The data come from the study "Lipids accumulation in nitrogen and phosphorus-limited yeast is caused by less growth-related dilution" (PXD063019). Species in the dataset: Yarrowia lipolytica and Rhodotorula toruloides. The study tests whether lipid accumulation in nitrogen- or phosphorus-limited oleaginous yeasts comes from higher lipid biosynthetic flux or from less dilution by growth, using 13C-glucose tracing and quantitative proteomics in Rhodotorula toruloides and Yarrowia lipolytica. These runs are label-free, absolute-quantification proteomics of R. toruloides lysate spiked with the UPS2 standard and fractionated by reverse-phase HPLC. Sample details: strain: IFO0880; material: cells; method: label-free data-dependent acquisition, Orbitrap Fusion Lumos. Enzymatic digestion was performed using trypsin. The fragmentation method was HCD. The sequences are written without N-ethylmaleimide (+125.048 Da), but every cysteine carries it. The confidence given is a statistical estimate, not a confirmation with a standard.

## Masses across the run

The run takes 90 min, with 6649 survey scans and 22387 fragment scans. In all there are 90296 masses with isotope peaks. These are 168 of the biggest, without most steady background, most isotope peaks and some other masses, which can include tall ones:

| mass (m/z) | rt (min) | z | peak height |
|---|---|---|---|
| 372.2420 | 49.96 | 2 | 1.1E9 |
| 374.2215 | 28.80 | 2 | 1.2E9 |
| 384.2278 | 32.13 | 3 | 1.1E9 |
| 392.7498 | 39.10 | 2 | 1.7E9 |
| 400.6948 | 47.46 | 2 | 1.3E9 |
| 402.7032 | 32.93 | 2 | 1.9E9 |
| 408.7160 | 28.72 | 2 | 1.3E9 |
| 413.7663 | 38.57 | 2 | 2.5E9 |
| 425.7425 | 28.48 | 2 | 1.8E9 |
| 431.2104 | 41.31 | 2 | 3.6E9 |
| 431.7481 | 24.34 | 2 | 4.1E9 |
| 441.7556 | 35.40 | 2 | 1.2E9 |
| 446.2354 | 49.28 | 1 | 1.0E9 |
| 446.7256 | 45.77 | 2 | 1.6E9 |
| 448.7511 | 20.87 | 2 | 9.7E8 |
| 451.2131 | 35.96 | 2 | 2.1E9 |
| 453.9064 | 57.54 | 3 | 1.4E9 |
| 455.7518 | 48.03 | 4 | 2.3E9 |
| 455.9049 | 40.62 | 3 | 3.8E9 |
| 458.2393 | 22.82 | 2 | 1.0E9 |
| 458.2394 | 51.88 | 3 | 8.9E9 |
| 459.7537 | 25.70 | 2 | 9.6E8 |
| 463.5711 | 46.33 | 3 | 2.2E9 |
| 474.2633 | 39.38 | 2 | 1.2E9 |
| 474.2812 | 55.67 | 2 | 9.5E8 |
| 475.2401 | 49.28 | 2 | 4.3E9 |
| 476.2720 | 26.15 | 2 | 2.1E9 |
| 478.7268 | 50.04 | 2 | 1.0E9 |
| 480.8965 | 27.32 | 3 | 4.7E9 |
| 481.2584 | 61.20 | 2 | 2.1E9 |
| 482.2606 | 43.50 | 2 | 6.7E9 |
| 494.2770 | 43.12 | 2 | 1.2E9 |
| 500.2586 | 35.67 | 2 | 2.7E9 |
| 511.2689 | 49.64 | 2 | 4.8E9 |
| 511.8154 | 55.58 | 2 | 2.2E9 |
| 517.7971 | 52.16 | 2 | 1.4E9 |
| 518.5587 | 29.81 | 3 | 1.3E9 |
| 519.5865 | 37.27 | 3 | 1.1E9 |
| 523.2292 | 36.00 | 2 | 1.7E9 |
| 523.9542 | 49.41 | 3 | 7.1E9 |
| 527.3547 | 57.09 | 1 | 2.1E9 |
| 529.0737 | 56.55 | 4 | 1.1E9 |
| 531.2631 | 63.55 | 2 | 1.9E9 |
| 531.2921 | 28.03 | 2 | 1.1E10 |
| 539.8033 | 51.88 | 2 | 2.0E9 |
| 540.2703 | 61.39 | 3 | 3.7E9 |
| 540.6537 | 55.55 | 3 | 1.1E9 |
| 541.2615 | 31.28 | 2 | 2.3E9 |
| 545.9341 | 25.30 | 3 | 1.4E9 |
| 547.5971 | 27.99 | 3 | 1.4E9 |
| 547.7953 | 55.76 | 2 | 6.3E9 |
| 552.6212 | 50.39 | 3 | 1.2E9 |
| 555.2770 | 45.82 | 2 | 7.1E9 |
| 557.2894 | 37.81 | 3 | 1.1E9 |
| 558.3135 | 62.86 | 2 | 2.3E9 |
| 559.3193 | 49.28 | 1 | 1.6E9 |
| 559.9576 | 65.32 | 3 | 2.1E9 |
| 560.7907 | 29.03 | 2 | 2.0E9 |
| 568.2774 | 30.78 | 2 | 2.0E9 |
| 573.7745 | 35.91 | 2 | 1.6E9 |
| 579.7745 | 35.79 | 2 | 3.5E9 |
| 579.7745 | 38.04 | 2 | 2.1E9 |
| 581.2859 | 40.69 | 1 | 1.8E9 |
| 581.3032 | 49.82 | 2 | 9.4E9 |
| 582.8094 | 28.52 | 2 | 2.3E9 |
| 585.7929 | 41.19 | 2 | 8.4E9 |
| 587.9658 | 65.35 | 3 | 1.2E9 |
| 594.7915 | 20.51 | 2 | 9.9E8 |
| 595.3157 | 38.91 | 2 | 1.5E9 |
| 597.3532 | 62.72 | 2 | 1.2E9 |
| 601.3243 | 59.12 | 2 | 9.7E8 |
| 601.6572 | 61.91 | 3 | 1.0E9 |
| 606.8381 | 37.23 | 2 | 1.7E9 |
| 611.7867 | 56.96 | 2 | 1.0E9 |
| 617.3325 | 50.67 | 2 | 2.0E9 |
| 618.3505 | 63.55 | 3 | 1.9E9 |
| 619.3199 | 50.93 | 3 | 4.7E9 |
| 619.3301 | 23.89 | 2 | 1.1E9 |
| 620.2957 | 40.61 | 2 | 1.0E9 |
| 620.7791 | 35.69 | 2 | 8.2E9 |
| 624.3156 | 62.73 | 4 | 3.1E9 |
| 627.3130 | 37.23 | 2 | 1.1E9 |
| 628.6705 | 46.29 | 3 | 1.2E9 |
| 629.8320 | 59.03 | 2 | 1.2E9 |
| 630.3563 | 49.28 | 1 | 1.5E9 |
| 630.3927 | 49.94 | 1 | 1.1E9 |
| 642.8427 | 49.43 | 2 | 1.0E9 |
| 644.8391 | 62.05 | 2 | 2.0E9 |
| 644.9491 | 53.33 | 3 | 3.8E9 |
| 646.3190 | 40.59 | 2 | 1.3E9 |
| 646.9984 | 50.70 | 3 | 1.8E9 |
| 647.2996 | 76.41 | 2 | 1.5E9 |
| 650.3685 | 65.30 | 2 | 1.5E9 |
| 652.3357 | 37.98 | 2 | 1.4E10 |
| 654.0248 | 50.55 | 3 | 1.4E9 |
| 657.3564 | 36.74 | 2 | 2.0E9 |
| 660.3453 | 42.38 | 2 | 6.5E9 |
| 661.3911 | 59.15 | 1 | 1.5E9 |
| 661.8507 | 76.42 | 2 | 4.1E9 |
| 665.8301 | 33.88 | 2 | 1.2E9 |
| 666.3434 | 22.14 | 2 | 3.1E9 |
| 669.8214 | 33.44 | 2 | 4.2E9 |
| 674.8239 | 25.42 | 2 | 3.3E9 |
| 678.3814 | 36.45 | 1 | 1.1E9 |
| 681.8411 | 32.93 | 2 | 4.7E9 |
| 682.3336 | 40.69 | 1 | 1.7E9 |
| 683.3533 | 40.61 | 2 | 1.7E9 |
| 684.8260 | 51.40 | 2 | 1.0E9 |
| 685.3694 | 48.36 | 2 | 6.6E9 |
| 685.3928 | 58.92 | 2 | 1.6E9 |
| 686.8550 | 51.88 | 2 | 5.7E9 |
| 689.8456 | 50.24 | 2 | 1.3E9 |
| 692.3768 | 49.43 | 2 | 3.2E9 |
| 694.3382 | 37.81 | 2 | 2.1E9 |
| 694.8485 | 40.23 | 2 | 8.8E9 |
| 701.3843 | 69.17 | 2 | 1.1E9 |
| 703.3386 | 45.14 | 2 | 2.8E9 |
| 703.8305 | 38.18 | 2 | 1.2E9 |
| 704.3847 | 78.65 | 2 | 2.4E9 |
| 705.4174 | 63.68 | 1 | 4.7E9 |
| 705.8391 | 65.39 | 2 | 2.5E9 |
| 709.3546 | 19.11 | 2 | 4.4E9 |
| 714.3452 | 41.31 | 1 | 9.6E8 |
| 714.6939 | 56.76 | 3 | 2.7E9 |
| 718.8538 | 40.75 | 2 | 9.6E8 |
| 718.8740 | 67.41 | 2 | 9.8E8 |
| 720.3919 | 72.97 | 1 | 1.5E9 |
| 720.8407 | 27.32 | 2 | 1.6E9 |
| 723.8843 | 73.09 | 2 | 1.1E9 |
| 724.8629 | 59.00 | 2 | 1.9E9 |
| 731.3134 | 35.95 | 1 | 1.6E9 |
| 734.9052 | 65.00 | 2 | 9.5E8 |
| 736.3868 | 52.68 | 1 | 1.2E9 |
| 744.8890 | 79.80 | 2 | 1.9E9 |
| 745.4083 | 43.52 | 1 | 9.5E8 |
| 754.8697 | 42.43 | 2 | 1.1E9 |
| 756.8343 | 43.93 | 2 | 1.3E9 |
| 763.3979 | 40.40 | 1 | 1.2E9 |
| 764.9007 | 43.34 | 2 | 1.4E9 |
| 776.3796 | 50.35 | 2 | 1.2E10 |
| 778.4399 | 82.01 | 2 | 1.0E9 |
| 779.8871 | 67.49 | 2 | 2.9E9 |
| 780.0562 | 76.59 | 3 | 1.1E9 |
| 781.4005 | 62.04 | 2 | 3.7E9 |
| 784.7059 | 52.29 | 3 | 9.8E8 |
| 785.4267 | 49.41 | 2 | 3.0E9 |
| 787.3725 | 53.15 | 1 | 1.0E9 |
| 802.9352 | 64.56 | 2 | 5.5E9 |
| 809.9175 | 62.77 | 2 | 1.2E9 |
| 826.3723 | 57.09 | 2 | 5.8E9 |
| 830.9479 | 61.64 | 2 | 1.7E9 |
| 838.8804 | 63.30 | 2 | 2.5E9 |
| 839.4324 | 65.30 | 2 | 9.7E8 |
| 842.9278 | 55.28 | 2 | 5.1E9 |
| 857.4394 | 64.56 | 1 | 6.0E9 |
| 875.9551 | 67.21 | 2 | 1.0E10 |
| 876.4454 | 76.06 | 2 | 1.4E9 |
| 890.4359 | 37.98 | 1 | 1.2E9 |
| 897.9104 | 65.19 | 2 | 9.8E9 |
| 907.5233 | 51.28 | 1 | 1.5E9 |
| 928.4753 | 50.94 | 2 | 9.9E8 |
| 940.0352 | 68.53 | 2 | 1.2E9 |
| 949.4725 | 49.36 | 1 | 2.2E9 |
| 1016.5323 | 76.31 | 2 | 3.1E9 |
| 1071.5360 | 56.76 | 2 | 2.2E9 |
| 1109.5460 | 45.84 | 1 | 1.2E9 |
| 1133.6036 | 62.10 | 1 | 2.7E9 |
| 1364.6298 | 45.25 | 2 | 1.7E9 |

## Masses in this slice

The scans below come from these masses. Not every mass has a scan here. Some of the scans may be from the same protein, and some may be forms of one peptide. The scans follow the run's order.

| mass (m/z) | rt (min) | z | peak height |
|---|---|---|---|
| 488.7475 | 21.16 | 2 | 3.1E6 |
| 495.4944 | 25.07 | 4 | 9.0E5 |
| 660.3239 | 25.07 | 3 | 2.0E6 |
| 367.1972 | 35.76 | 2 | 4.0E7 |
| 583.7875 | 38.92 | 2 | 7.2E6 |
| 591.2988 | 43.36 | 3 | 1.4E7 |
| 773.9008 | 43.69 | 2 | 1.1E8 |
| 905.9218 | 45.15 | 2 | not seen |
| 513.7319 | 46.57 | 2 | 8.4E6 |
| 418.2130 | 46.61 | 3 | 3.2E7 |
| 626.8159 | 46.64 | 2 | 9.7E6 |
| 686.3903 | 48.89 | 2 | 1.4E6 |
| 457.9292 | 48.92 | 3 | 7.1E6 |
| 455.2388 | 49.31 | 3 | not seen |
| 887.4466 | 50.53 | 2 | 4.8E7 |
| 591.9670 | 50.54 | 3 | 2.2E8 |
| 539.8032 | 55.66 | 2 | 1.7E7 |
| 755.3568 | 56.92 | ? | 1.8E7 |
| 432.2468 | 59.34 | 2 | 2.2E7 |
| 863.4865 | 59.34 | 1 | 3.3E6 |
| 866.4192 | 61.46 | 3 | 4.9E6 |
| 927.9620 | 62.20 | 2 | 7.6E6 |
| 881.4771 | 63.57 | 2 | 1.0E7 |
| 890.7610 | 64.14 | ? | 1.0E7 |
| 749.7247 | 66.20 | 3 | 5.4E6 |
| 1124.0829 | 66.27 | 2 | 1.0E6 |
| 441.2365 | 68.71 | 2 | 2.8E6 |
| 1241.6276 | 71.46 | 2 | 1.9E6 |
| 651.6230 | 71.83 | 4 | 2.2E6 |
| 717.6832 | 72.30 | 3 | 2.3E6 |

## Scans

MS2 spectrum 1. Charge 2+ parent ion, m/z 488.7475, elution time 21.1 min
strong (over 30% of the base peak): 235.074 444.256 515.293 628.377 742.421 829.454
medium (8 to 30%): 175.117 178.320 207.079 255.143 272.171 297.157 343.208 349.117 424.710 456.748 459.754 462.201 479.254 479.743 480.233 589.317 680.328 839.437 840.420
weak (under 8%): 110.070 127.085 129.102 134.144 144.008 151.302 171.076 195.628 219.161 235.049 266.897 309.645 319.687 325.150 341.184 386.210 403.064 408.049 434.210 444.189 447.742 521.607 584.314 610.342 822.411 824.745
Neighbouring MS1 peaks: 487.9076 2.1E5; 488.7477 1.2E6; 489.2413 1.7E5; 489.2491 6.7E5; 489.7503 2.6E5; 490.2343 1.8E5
Putative peptide: M[Oxidation]SNLATAPR (confidence 99%)
Ion assignments:
m/z 175.117: y1
m/z 272.171: y2
m/z 343.208: y3
m/z 444.256: y4
m/z 515.293: y5
m/z 628.377: y6
m/z 742.421: y7
m/z 829.454: y8
m/z 235.074: b2
m/z 349.117: b3
m/z 462.201: b4
m/z 255.143: y2-NH3
m/z 171.076: b2-CH4SO
m/z 444.189: b4-H2O
m/z 207.079: a2
m/z 456.748: precursor-CH4SO++
m/z 479.743: precursor-H2O++
m/z 480.233: precursor-NH3++
m/z 341.184: int ATAP

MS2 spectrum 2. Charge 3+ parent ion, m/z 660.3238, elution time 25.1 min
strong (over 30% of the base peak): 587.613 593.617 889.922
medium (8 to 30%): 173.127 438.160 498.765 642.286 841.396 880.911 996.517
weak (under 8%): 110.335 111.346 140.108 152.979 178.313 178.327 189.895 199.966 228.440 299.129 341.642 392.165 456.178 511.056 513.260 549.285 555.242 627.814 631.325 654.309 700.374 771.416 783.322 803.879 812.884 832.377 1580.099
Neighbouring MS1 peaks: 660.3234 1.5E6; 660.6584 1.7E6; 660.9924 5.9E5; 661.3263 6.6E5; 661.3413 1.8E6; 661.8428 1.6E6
Putative peptide: SLPGSSSEHTPQASTIHSR (confidence 90%)
Ion assignments:
m/z 700.374: y6
m/z 771.416: y7
m/z 996.517: y9
m/z 498.765: y9++
m/z 549.285: y10++
m/z 812.884: y15++
m/z 841.396: y16++
m/z 889.922: y17++
m/z 593.617: y17+++
m/z 803.879: y15-H2O++
m/z 832.377: y16-H2O++
m/z 880.911: y17-H2O++
m/z 173.127: a2
m/z 654.309: precursor-H2O+++

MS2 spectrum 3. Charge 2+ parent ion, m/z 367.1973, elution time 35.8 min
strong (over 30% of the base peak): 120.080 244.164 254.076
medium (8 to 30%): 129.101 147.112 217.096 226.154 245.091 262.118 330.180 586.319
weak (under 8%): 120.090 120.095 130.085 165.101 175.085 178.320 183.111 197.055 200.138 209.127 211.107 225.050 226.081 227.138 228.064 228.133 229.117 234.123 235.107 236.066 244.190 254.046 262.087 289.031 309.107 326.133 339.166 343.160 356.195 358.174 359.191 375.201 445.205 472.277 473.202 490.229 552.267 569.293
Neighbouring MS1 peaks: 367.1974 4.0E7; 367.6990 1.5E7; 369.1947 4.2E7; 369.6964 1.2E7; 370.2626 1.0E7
Putative peptide: VAGFDKP (confidence 30%)
Ion assignments:
m/z 244.164: y2
m/z 359.191: y3
m/z 228.133: b3
m/z 375.201: b4
m/z 490.229: b5
m/z 226.154: y2-H2O
m/z 227.138: y2-NH3
m/z 200.138: a3
m/z 120.080: F immonium

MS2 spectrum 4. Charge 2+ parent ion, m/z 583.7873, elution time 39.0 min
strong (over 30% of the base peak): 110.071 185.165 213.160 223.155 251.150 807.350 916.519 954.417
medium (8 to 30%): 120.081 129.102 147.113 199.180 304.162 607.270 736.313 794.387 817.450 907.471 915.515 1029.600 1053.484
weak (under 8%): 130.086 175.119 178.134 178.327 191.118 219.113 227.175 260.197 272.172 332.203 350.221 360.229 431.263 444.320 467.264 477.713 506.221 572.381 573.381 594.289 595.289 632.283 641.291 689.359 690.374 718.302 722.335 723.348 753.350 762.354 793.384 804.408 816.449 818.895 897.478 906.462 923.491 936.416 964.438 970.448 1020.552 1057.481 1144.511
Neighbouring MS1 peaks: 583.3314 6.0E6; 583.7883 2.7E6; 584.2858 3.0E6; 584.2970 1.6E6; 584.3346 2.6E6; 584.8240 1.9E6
Putative peptide: IVFAETSDER (confidence 99%)
Ion assignments:
m/z 175.119: y1
m/z 304.162: y2
m/z 506.221: y4
m/z 607.270: y5
m/z 736.313: y6
m/z 807.350: y7
m/z 954.417: y8
m/z 477.713: y8++
m/z 1053.484: y9
m/z 213.160: b2
m/z 360.229: b3
m/z 431.263: b4
m/z 718.302: y6-H2O
m/z 936.416: y8-H2O
m/z 185.165: a2
m/z 191.118: int FA-CO
m/z 219.113: int FA
m/z 120.081: F immonium
Probable second peptide in the scan: HIVEDQALLK (2+, m/z 583.33): y1 147.113, b2 251.150, y2 260.197, b3 350.221, y4 444.320, y5 572.381, b5 594.289, b7 793.384, y7 816.449, y8 915.515

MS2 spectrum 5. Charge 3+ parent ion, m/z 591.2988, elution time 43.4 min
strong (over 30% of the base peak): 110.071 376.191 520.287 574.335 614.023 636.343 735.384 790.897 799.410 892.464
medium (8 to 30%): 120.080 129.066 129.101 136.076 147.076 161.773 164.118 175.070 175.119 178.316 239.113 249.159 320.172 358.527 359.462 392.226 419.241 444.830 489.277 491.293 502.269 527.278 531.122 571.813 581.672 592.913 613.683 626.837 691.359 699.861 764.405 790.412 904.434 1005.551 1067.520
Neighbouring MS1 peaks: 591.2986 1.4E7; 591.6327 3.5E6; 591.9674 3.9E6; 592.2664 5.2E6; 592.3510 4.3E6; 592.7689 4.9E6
Putative peptide: SSQAQQHLQQFISNR (confidence 99%)
Ion assignments:
m/z 175.119: y1
m/z 376.191: y3
m/z 489.277: y4
m/z 636.343: y5
m/z 764.405: y6
m/z 892.464: y7
m/z 1005.551: y8
m/z 571.813: y9++
m/z 699.861: y11++
m/z 735.384: y12++
m/z 799.410: y13++
m/z 175.070: b2
m/z 626.837: y10-H2O++
m/z 691.359: y11-NH3++
m/z 790.412: y13-H2O++
m/z 790.897: y13-NH3++
m/z 147.076: a2
m/z 110.071: H immonium
m/z 120.080: F immonium

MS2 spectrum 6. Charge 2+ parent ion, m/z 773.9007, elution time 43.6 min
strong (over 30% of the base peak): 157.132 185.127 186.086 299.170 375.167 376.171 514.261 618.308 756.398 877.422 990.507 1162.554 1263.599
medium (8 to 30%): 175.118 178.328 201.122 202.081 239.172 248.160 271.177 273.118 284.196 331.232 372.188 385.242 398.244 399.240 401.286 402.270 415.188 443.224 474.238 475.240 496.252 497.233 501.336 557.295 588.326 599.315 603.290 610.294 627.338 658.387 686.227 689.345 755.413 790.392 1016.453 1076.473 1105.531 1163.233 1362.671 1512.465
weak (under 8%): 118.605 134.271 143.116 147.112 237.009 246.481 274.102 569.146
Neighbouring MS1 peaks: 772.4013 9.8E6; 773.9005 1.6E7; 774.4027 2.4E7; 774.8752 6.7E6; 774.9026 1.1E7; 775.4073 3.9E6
Putative peptide: ALVTGDISTAPSGETK (confidence 99%)
Ion assignments:
m/z 147.112: y1
m/z 248.160: y2
m/z 618.308: y6
m/z 689.345: y7
m/z 790.392: y8
m/z 877.422: y9
m/z 990.507: y10
m/z 1105.531: y11
m/z 1162.554: y12
m/z 1263.599: y13
m/z 1362.671: y14
m/z 185.127: b2
m/z 284.196: b3
m/z 385.242: b4
m/z 557.295: b6
m/z 157.132: a2
m/z 201.122: int VT
m/z 274.102: int TGD

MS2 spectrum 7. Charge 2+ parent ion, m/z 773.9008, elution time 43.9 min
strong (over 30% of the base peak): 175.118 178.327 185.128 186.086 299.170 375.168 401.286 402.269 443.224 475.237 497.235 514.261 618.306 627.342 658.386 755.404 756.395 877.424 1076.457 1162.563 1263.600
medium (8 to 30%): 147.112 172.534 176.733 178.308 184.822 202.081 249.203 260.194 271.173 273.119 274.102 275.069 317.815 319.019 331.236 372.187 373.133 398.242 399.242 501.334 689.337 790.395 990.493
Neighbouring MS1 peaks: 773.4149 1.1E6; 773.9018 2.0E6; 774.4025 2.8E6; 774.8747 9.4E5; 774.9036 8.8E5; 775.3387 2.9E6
The same precursor as scan 6 and at about the same time. The peaks in common include scan 6's y1, y6, y7, y8, y9, y10, y12 and y13.
Putative peptide: ALVTGDISTAPSGETK (confidence 99%)
Ion assignments:
m/z 147.112: y1
m/z 618.306: y6
m/z 689.337: y7
m/z 790.395: y8
m/z 877.424: y9
m/z 990.493: y10
m/z 1162.563: y12
m/z 1263.600: y13
m/z 185.128: b2

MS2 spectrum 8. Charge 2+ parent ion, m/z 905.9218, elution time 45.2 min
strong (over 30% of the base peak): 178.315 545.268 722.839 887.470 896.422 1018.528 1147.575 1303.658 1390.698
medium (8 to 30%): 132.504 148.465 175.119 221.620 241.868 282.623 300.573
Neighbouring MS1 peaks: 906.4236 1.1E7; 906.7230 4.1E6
Putative peptide: GYAESGVEGTNAVGMVNR (confidence 90%)
Ion assignments:
m/z 175.119: y1
m/z 1018.528: y10
m/z 1147.575: y11
m/z 1303.658: y13
m/z 1390.698: y14

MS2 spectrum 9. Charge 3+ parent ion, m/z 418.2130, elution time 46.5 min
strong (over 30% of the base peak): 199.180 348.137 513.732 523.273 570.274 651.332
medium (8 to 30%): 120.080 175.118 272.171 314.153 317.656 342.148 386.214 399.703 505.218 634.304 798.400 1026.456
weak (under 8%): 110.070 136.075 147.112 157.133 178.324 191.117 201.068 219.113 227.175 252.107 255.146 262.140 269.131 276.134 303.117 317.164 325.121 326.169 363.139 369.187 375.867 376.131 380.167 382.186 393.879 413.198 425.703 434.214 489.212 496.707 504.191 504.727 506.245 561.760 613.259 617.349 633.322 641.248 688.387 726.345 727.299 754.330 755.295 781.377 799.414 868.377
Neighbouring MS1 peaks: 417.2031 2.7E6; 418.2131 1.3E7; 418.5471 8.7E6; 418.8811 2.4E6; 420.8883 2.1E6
Putative peptide: LLCFQHNPR (confidence 99%)
Ion assignments:
m/z 175.118: y1
m/z 272.171: y2
m/z 386.214: y3
m/z 523.273: y4
m/z 262.140: y4++
m/z 651.332: y5
m/z 326.169: y5++
m/z 798.400: y6
m/z 399.703: y6++
m/z 1026.456: y7
m/z 513.732: y7++
m/z 570.274: y8++
m/z 227.175: b2
m/z 434.214: b6++
m/z 255.146: y2-NH3
m/z 369.187: y3-NH3
m/z 506.245: y4-NH3
m/z 634.304: y5-NH3
m/z 317.656: y5-NH3++
m/z 781.377: y6-NH3
m/z 505.218: y7-NH3++
m/z 561.760: y8-NH3++
m/z 425.703: b6-NH3++
m/z 199.180: a2
m/z 252.107: int HN
m/z 276.134: int FQ
m/z 314.153: int LC-CO
m/z 342.148: int LC
m/z 348.137: int CF-CO
m/z 376.131: int CF
m/z 380.167: int QHN
m/z 489.212: int LCF
m/z 504.191: int CFQ
m/z 641.248: int CFQH
m/z 110.070: H immonium
m/z 120.080: F immonium

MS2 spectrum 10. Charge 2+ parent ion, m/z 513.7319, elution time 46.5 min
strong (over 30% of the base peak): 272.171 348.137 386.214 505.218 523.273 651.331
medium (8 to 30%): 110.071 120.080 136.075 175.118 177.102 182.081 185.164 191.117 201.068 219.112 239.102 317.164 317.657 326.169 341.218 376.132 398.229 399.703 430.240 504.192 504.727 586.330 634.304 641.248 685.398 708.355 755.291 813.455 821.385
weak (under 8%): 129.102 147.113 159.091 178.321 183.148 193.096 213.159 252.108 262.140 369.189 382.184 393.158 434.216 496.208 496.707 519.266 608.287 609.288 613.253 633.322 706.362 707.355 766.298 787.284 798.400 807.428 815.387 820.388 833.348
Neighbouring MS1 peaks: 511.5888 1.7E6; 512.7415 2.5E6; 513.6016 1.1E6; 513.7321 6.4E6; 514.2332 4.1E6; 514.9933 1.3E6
Relative to scan 9, the neutral mass is about 226.17 Da lighter. Shared peaks include that scan's y2, y3, y4, y4++, y5, y5++, y6 and y6++.
Putative peptide: CFQHNPR (confidence 99%)
Ion assignments:
m/z 175.118: y1
m/z 272.171: y2
m/z 386.214: y3
m/z 523.273: y4
m/z 262.140: y4++
m/z 651.331: y5
m/z 326.169: y5++
m/z 798.400: y6
m/z 399.703: y6++
m/z 376.132: b2
m/z 504.192: b3
m/z 641.248: b4
m/z 755.291: b5
m/z 369.189: y3-NH3
m/z 634.304: y5-NH3
m/z 317.657: y5-NH3++
m/z 201.068: a1
m/z 348.137: a2
m/z 613.253: a4
m/z 504.727: precursor-H2O++
m/z 505.218: precursor-NH3++
m/z 252.108: int HN
m/z 110.071: H immonium
m/z 120.080: F immonium

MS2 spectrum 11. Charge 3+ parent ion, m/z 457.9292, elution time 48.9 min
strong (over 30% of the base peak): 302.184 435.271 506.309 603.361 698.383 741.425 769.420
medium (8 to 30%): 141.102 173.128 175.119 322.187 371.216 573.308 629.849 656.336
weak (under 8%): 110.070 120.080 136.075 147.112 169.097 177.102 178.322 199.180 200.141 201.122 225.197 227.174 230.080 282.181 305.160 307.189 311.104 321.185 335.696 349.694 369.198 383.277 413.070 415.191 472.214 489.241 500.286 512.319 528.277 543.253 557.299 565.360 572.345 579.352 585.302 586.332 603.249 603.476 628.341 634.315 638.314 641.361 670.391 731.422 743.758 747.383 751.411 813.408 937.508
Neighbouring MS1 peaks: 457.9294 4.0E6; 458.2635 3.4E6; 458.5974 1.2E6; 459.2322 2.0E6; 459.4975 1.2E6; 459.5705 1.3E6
Putative peptide: IIREEGAPALFR (confidence 99%)
Ion assignments:
m/z 175.119: y1
m/z 322.187: y2
m/z 435.271: y3
m/z 506.309: y4
m/z 603.361: y5
m/z 302.184: y5++
m/z 731.422: y7
m/z 573.308: y10++
m/z 629.849: y11++
m/z 227.174: b2
m/z 383.277: b3
m/z 512.319: b4
m/z 641.361: b5
m/z 321.185: b5++
m/z 698.383: b6
m/z 349.694: b6++
m/z 769.420: b7
m/z 937.508: b9
m/z 305.160: y2-NH3
m/z 586.332: y5-NH3
m/z 751.411: b7-H2O
m/z 199.180: a2
m/z 670.391: a6
m/z 741.425: a7
m/z 141.102: int AP-CO
m/z 169.097: int AP
m/z 282.181: int PAL
m/z 415.191: int REE
m/z 472.214: int REEG
m/z 528.277: int IREE
m/z 120.080: F immonium

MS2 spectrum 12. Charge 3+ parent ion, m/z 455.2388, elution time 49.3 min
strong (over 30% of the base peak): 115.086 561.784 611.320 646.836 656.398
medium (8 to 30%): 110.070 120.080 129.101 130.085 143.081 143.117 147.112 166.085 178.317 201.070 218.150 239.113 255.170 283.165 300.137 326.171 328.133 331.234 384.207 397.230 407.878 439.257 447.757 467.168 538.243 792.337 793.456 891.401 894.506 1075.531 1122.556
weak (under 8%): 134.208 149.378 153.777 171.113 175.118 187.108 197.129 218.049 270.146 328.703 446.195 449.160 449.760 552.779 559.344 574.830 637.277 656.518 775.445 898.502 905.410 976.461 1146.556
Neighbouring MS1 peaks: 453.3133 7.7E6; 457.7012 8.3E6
Putative peptide: AAVCTHPLDLAK (confidence 99%)
Ion assignments:
m/z 147.112: y1
m/z 218.150: y2
m/z 331.234: y3
m/z 559.344: y5
m/z 656.398: y6
m/z 328.703: y6++
m/z 793.456: y7
m/z 397.230: y7++
m/z 894.506: y8
m/z 447.757: y8++
m/z 1122.556: y9
m/z 561.784: y9++
m/z 611.320: y10++
m/z 407.878: y10+++
m/z 646.836: y11++
m/z 143.081: b2
m/z 1146.556: b10
m/z 129.101: y1-H2O
m/z 130.085: y1-NH3
m/z 775.445: y7-H2O
m/z 552.779: y9-H2O++
m/z 115.086: a2
m/z 143.117: int AV-CO
m/z 171.113: int AV
m/z 239.113: int TH
m/z 300.137: int VC-CO
m/z 326.171: int PLD
m/z 328.133: int VC
m/z 439.257: int PLDL
m/z 449.160: int CTH-H2O
m/z 467.168: int CTH
m/z 110.070: H immonium

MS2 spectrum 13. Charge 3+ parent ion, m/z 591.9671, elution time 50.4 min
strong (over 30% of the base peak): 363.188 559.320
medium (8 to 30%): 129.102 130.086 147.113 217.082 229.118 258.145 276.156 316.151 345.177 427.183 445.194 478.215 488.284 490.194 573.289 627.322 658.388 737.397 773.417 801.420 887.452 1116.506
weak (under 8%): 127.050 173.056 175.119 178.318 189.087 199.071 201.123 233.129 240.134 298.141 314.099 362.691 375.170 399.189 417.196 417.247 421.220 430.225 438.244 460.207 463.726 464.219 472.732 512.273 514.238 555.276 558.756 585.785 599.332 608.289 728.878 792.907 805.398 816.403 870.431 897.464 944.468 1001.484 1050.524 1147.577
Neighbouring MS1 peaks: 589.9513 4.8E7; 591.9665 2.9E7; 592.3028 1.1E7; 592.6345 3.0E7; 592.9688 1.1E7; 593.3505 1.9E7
Putative peptide: GDQGRIPYNDVAALER (confidence 99%)
Ion assignments:
m/z 175.119: y1
m/z 417.247: y3
m/z 488.284: y4
m/z 559.320: y5
m/z 658.388: y6
m/z 773.417: y7
m/z 1050.524: y9
m/z 1147.577: y10
m/z 737.397: y13++
m/z 801.420: y14++
m/z 173.056: b2
m/z 514.238: b5
m/z 627.322: b6
m/z 362.691: b7++
m/z 1001.484: b9
m/z 1116.506: b10
m/z 558.756: b10++
m/z 608.289: b11++
m/z 870.431: y8-NH3
m/z 728.878: y13-NH3++
m/z 792.907: y14-NH3++
m/z 887.452: precursor++
m/z 490.194: int PYND

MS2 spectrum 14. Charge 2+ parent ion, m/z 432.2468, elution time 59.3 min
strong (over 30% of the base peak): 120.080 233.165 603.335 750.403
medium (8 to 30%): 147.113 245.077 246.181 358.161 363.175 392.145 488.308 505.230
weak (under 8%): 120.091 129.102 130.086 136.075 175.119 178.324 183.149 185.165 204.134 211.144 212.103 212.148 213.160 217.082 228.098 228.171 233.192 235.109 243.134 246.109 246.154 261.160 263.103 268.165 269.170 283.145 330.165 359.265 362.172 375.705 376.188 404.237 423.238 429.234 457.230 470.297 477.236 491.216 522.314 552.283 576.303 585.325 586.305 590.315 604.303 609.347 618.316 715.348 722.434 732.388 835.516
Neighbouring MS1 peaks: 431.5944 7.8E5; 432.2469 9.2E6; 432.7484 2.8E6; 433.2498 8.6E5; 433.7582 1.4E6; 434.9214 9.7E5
Putative peptide: LFDELVK (confidence 99%)
Ion assignments:
m/z 147.113: y1
m/z 246.181: y2
m/z 359.265: y3
m/z 488.308: y4
m/z 603.335: y5
m/z 750.403: y6
m/z 375.705: y6++
m/z 261.160: b2
m/z 376.188: b3
m/z 505.230: b4
m/z 618.316: b5
m/z 129.102: y1-H2O
m/z 130.086: y1-NH3
m/z 228.171: y2-H2O
m/z 470.297: y4-H2O
m/z 585.325: y5-H2O
m/z 586.305: y5-NH3
m/z 732.388: y6-H2O
m/z 233.165: a2
m/z 477.236: a4
m/z 590.315: a5
m/z 423.238: precursor-H2O++
m/z 185.165: int LV-CO
m/z 213.160: int LV
m/z 217.082: int DE-CO
m/z 235.109: int FD-CO
m/z 243.134: int EL
m/z 245.077: int DE
m/z 263.103: int FD
m/z 358.161: int DEL
m/z 392.145: int FDE
m/z 457.230: int DELV
m/z 120.080: F immonium

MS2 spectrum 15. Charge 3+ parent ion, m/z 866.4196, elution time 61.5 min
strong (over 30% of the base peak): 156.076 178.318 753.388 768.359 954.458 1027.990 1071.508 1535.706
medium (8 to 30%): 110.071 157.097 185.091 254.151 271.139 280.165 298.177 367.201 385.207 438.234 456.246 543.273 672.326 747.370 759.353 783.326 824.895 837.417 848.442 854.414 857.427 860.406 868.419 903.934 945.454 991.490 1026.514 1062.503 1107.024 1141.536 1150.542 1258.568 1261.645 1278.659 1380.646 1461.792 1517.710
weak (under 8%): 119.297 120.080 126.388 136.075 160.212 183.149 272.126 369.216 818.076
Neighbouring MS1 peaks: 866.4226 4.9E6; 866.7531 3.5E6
Putative peptide: SPLSASFTASLPGSSSEHTPQASTIH (confidence 99%)
Ion assignments:
m/z 156.076: y1
m/z 753.388: y7
m/z 991.490: y9
m/z 1535.706: y15
m/z 768.359: y15++
m/z 824.895: y16++
m/z 868.419: y17++
m/z 903.934: y18++
m/z 954.458: y19++
m/z 1027.990: y20++
m/z 1071.508: y21++
m/z 1107.024: y22++
m/z 1150.542: y23++
m/z 185.091: b2
m/z 298.177: b3
m/z 385.207: b4
m/z 456.246: b5
m/z 543.273: b6
m/z 837.417: y8-NH3
m/z 1517.710: y15-H2O
m/z 759.353: y15-H2O++
m/z 945.454: y19-H2O++
m/z 1141.536: y23-H2O++
m/z 280.165: b3-H2O
m/z 367.201: b4-H2O
m/z 438.234: b5-H2O
m/z 672.326: b7-H2O
m/z 1062.503: b22-NH3++
m/z 157.097: a2
m/z 860.406: precursor-H2O+++
m/z 369.216: int PLSA
m/z 110.071: H immonium
m/z 120.080: F immonium

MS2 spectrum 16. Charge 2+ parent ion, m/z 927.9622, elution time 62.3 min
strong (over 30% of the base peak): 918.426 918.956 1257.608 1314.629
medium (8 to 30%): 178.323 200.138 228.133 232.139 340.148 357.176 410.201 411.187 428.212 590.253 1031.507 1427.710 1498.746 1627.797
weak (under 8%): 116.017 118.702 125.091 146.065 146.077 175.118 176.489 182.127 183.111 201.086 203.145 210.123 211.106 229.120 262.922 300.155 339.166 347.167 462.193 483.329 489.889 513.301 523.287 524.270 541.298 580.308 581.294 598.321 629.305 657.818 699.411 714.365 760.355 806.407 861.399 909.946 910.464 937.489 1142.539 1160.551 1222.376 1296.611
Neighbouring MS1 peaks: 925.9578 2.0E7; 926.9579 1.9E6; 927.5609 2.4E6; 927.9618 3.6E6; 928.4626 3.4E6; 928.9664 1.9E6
Putative peptide: QVEALGPELGTGLGADDGR (confidence 99%)
Ion assignments:
m/z 175.118: y1
m/z 232.139: y2
m/z 347.167: y3
m/z 462.193: y4
m/z 590.253: y6
m/z 760.355: y8
m/z 861.399: y9
m/z 918.426: y10
m/z 1031.507: y11
m/z 1160.551: y12
m/z 1257.608: y13
m/z 629.305: y13++
m/z 1314.629: y14
m/z 657.818: y14++
m/z 1427.710: y15
m/z 714.365: y15++
m/z 1498.746: y16
m/z 1627.797: y17
m/z 228.133: b2
m/z 357.176: b3
m/z 428.212: b4
m/z 541.298: b5
m/z 598.321: b6
m/z 937.489: b9
m/z 1142.539: y12-H2O
m/z 1296.611: y14-H2O
m/z 210.123: b2-H2O
m/z 211.106: b2-NH3
m/z 339.166: b3-H2O
m/z 340.148: b3-NH3
m/z 410.201: b4-H2O
m/z 411.187: b4-NH3
m/z 523.287: b5-H2O
m/z 524.270: b5-NH3
m/z 580.308: b6-H2O
m/z 581.294: b6-NH3
m/z 806.407: b8-H2O
m/z 200.138: a2
m/z 513.301: a5
m/z 918.956: precursor-H2O++
m/z 201.086: int EA
m/z 229.120: int VE
m/z 300.155: int VEA

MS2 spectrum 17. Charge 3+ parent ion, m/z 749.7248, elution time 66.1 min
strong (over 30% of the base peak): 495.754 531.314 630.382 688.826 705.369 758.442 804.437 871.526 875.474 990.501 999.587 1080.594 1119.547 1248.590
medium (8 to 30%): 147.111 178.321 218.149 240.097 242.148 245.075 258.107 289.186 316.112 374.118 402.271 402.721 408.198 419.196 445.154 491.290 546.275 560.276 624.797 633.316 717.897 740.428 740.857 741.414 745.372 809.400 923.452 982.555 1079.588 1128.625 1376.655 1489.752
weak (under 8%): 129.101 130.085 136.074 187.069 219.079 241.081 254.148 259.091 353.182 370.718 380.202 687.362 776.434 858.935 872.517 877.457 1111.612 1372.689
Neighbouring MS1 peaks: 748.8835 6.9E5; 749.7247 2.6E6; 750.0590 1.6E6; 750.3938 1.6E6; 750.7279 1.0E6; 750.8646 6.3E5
Putative peptide: AAQHPSLVADEEQLQVELAAK (confidence 99%)
Ion assignments:
m/z 147.111: y1
m/z 218.149: y2
m/z 289.186: y3
m/z 402.271: y4
m/z 531.314: y5
m/z 630.382: y6
m/z 758.442: y7
m/z 871.526: y8
m/z 999.587: y9
m/z 1128.625: y10
m/z 1372.689: y12
m/z 408.198: b4
m/z 705.369: b7
m/z 353.182: b7++
m/z 804.437: b8
m/z 402.721: b8++
m/z 875.474: b9
m/z 990.501: b10
m/z 495.754: b10++
m/z 1119.547: b11
m/z 560.276: b11++
m/z 1248.590: b12
m/z 624.797: b12++
m/z 1376.655: b13
m/z 688.826: b13++
m/z 745.372: b14++
m/z 809.400: b15++
m/z 858.935: b16++
m/z 923.452: b17++
m/z 129.101: y1-H2O
m/z 130.085: y1-NH3
m/z 740.428: y7-H2O
m/z 741.414: y7-NH3
m/z 370.718: y7-H2O++
m/z 982.555: y9-NH3
m/z 491.290: y9-H2O++
m/z 1111.612: y10-NH3
m/z 687.362: b7-H2O
m/z 380.202: a4
m/z 187.069: int AD
m/z 240.097: int EQ-H2O
m/z 241.081: int EE-H2O
m/z 242.148: int QL
m/z 245.075: int DE
m/z 258.107: int EQ
m/z 259.091: int EE
m/z 316.112: int ADE
m/z 374.118: int DEE
m/z 445.154: int ADEE

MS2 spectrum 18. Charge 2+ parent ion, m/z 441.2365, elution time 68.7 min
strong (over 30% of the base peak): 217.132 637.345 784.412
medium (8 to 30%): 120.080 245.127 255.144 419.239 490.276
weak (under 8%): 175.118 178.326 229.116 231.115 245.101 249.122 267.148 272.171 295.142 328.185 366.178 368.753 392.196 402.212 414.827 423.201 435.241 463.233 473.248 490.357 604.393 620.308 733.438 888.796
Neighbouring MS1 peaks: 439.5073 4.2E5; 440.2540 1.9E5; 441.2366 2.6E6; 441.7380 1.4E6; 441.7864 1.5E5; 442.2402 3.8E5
Putative peptide: PFFAFPR (confidence 99%)
Ion assignments:
m/z 175.118: y1
m/z 272.171: y2
m/z 419.239: y3
m/z 490.276: y4
m/z 637.345: y5
m/z 784.412: y6
m/z 245.127: b2
m/z 392.196: b3
m/z 463.233: b4
m/z 255.144: y2-NH3
m/z 402.212: y3-NH3
m/z 473.248: y4-NH3
m/z 217.132: a2
m/z 435.241: a4
m/z 267.148: int FF-CO
m/z 295.142: int FF
m/z 366.178: int FFA
m/z 120.080: F immonium

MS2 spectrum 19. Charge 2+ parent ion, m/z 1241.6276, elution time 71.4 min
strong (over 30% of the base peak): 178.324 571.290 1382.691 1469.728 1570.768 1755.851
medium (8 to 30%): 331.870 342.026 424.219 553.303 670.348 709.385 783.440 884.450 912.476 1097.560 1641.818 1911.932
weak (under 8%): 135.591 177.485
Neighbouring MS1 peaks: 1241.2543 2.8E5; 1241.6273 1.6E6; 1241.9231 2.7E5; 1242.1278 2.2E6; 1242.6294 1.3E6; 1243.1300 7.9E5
Putative peptide: LEAGTVGVNATSPSTANELVFGGYK (confidence 90%)
Ion assignments:
m/z 424.219: y4
m/z 571.290: y5
m/z 670.348: y6
m/z 783.440: y7
m/z 1097.560: y10
m/z 1382.691: y13
m/z 1469.728: y14
m/z 1641.818: y16
m/z 1755.851: y17
m/z 912.476: b10
m/z 1570.768: b17
m/z 553.303: b6-H2O
m/z 709.385: b8-H2O

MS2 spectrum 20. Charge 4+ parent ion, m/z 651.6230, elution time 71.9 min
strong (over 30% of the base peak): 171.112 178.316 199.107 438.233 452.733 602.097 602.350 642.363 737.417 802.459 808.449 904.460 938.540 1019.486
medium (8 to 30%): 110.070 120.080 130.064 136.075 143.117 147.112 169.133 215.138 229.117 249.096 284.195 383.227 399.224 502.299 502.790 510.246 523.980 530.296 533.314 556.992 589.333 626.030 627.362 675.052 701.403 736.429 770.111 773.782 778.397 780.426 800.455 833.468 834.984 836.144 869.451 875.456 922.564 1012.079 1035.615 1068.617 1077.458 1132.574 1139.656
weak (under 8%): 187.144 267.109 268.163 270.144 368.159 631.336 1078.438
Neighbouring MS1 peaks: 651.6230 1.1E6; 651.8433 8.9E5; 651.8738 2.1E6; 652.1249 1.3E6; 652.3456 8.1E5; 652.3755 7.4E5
Putative peptide: PTPTALFPLIARPSHPVAPPPEAVK (confidence 99%)
Ion assignments:
m/z 147.112: y1
m/z 737.417: y7
m/z 808.449: y8
m/z 502.790: y10++
m/z 833.468: y16++
m/z 626.030: y18+++
m/z 1012.079: y19++
m/z 675.052: y19+++
m/z 1068.617: y20++
m/z 736.429: y21+++
m/z 770.111: y22+++
m/z 802.459: y23+++
m/z 602.097: y23++++
m/z 836.144: y24+++
m/z 627.362: y24++++
m/z 199.107: b2
m/z 938.540: b9
m/z 800.455: b15++
m/z 171.112: a2
m/z 268.163: a3
m/z 270.144: int PTA
m/z 383.227: int PTAL
m/z 530.296: int PTALF
m/z 110.070: H immonium
m/z 120.080: F immonium
m/z 602.350: y23++++ iso1

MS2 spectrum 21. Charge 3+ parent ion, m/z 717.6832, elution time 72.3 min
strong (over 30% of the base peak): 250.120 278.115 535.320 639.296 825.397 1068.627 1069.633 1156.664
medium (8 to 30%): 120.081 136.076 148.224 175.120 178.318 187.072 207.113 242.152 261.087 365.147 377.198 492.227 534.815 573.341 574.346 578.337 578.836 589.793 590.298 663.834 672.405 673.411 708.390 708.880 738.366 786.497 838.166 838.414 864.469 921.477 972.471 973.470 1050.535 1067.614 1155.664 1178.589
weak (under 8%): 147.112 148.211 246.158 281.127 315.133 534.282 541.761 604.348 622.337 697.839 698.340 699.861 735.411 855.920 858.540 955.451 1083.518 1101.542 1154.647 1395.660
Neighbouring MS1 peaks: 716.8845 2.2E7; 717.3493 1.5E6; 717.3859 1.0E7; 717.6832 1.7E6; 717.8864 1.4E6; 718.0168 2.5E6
Putative peptide: LQATHALEGEQFSVFDAMR via the M+1 peak (confidence 99%)
Ion assignments:
m/z 175.120: y1
m/z 377.198: y3
m/z 492.227: y4
m/z 639.296: y5
m/z 738.366: y6
m/z 825.397: y7
m/z 972.471: y8
m/z 242.152: b2
m/z 622.337: b6
m/z 735.411: b7
m/z 864.469: b8
m/z 921.477: b9
m/z 1050.535: b10
m/z 1178.589: b11
m/z 589.793: b11++
m/z 955.451: y8-NH3
m/z 1083.518: y9-NH3
m/z 541.761: y9-H2O++
m/z 1395.660: b13-NH3
m/z 697.839: b13-H2O++
m/z 698.340: b13-NH3++
m/z 315.133: int GEQ
m/z 120.081: F immonium
m/z 590.298: b11++ iso1
m/z 973.470: y8 iso1

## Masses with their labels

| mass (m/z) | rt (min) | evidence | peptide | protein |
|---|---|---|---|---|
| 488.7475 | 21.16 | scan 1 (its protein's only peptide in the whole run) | M[Oxidation]SNLATAPR | Pyridoxal phosphate-dependent transferase (A0A0K3CAL6) (rests on one peptide) |
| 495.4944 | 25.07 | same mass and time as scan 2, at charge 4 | SLPGSSSEHTPQASTIHSR | BY PROTMAP: gi|342319729|gb|EGU11676.1| Proteophosphoglycan ppg4 [Rhodotorula glutinis ATCC 204091] (A0A0K3CK69) |
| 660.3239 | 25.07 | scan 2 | SLPGSSSEHTPQASTIHSR | BY PROTMAP: gi|342319729|gb|EGU11676.1| Proteophosphoglycan ppg4 [Rhodotorula glutinis ATCC 204091] (A0A0K3CK69) |
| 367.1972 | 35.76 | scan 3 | VAGFDKP (only a guess) | Transcription factor (A0A0K3CEA0), if the peptide is right |
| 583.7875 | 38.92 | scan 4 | IVFAETSDER | BY PROTMAP: gi|342319729|gb|EGU11676.1| Proteophosphoglycan ppg4 [Rhodotorula glutinis ATCC 204091] (A0A0K3CK69) |
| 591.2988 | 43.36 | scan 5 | SSQAQQHLQQFISNR | BY PROTMAP: gi|342319729|gb|EGU11676.1| Proteophosphoglycan ppg4 [Rhodotorula glutinis ATCC 204091] (A0A0K3CK69) |
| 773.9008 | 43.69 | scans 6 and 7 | ALVTGDISTAPSGETK | BY PROTMAP: gi|342319729|gb|EGU11676.1| Proteophosphoglycan ppg4 [Rhodotorula glutinis ATCC 204091] (A0A0K3CK69) |
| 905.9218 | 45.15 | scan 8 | GYAESGVEGTNAVGMVNR | BY PROTMAP: gi|342319729|gb|EGU11676.1| Proteophosphoglycan ppg4 [Rhodotorula glutinis ATCC 204091] (A0A0K3CK69) |
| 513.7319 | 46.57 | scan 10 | CFQHNPR | ornithine aminotransferase (A0A0K3CFI5) |
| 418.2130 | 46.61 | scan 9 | LLCFQHNPR | ornithine aminotransferase (A0A0K3CFI5) |
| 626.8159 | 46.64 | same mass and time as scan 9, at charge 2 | LLCFQHNPR | ornithine aminotransferase (A0A0K3CFI5) |
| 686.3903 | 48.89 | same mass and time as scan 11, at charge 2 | IIREEGAPALFR | Mitochondrial dicarboxylate carrier (A0A0K3CBX0) |
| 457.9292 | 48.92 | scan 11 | IIREEGAPALFR | Mitochondrial dicarboxylate carrier (A0A0K3CBX0) |
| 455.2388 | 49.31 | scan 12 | AAVCTHPLDLAK | Mitochondrial dicarboxylate carrier (A0A0K3CBX0) |
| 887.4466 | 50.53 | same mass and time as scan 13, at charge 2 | GDQGRIPYNDVAALER | ornithine aminotransferase (A0A0K3CFI5) |
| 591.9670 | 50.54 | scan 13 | GDQGRIPYNDVAALER | ornithine aminotransferase (A0A0K3CFI5) |
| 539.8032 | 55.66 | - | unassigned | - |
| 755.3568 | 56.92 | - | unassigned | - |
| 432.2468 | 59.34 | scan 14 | LFDELVK | Transcription factor (A0A0K3CEA0) |
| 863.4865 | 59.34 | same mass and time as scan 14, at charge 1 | LFDELVK | Transcription factor (A0A0K3CEA0) |
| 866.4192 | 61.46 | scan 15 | SPLSASFTASLPGSSSEHTPQASTIH | BY PROTMAP: gi|342319729|gb|EGU11676.1| Proteophosphoglycan ppg4 [Rhodotorula glutinis ATCC 204091] (A0A0K3CK69) |
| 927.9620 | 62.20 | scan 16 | QVEALGPELGTGLGADDGR | BY PROTMAP: gi|342319729|gb|EGU11676.1| Proteophosphoglycan ppg4 [Rhodotorula glutinis ATCC 204091] (A0A0K3CK69) |
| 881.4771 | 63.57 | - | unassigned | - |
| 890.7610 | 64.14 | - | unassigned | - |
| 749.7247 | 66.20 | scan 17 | AAQHPSLVADEEQLQVELAAK | Transcription factor (A0A0K3CEA0) |
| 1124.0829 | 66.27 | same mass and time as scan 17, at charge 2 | AAQHPSLVADEEQLQVELAAK | Transcription factor (A0A0K3CEA0) |
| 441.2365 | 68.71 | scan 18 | PFFAFPR | RRM domain-containing protein (A0A0K3CEX8) |
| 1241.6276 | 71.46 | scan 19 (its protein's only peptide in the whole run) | LEAGTVGVNATSPSTANELVFGGYK | Aldehyde/histidinol dehydrogenase (A0A0K3CMN4) (rests on one peptide) |
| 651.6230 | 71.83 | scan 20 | PTPTALFPLIARPSHPVAPPPEAVK | RRM domain-containing protein (A0A0K3CEX8) |
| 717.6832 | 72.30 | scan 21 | LQATHALEGEQFSVFDAMR via the M+1 peak | BY PROTMAP: gi|342319729|gb|EGU11676.1| Proteophosphoglycan ppg4 [Rhodotorula glutinis ATCC 204091] (A0A0K3CK69) |

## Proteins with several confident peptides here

- Scans 2, 4, 5, 6, 7, 8, 15, 16 and 21: 8 peptides of BY PROTMAP: gi|342319729|gb|EGU11676.1| Proteophosphoglycan ppg4 [Rhodotorula glutinis ATCC 204091] (FGENESH: predicted gene_6.404, A0A0K3CK69). These scans cover residues 261-270, 1213-1231, 1803-1821, 1991-2008, 3373-3400, 3412-3426 and 3668-3683 of its 3827 residues.
- Scans 9, 10 and 13: 3 peptides of ornithine aminotransferase (FGENESH: predicted gene_6.511, A0A0K3CFI5). These scans cover residues 214-229 and 289-297 of its 485 residues.
- Scans 11 and 12: 2 peptides of Mitochondrial dicarboxylate carrier (FGENESH: predicted gene_4.5, A0A0K3CBX0). These scans cover residues 19-30 and 151-162 of its 288 residues.
- Scans 14 and 17: 2 peptides of Transcription factor (FGENESH: predicted gene_5.288, A0A0K3CEA0). These scans cover residues 540-560 and 631-637 of its 689 residues. Scan 3 may belong here too.
- Scans 18 and 20: 2 peptides of RRM domain-containing protein (FGENESH: predicted gene_6.281, A0A0K3CEX8). These scans cover residues 160-184 and 591-597 of its 696 residues.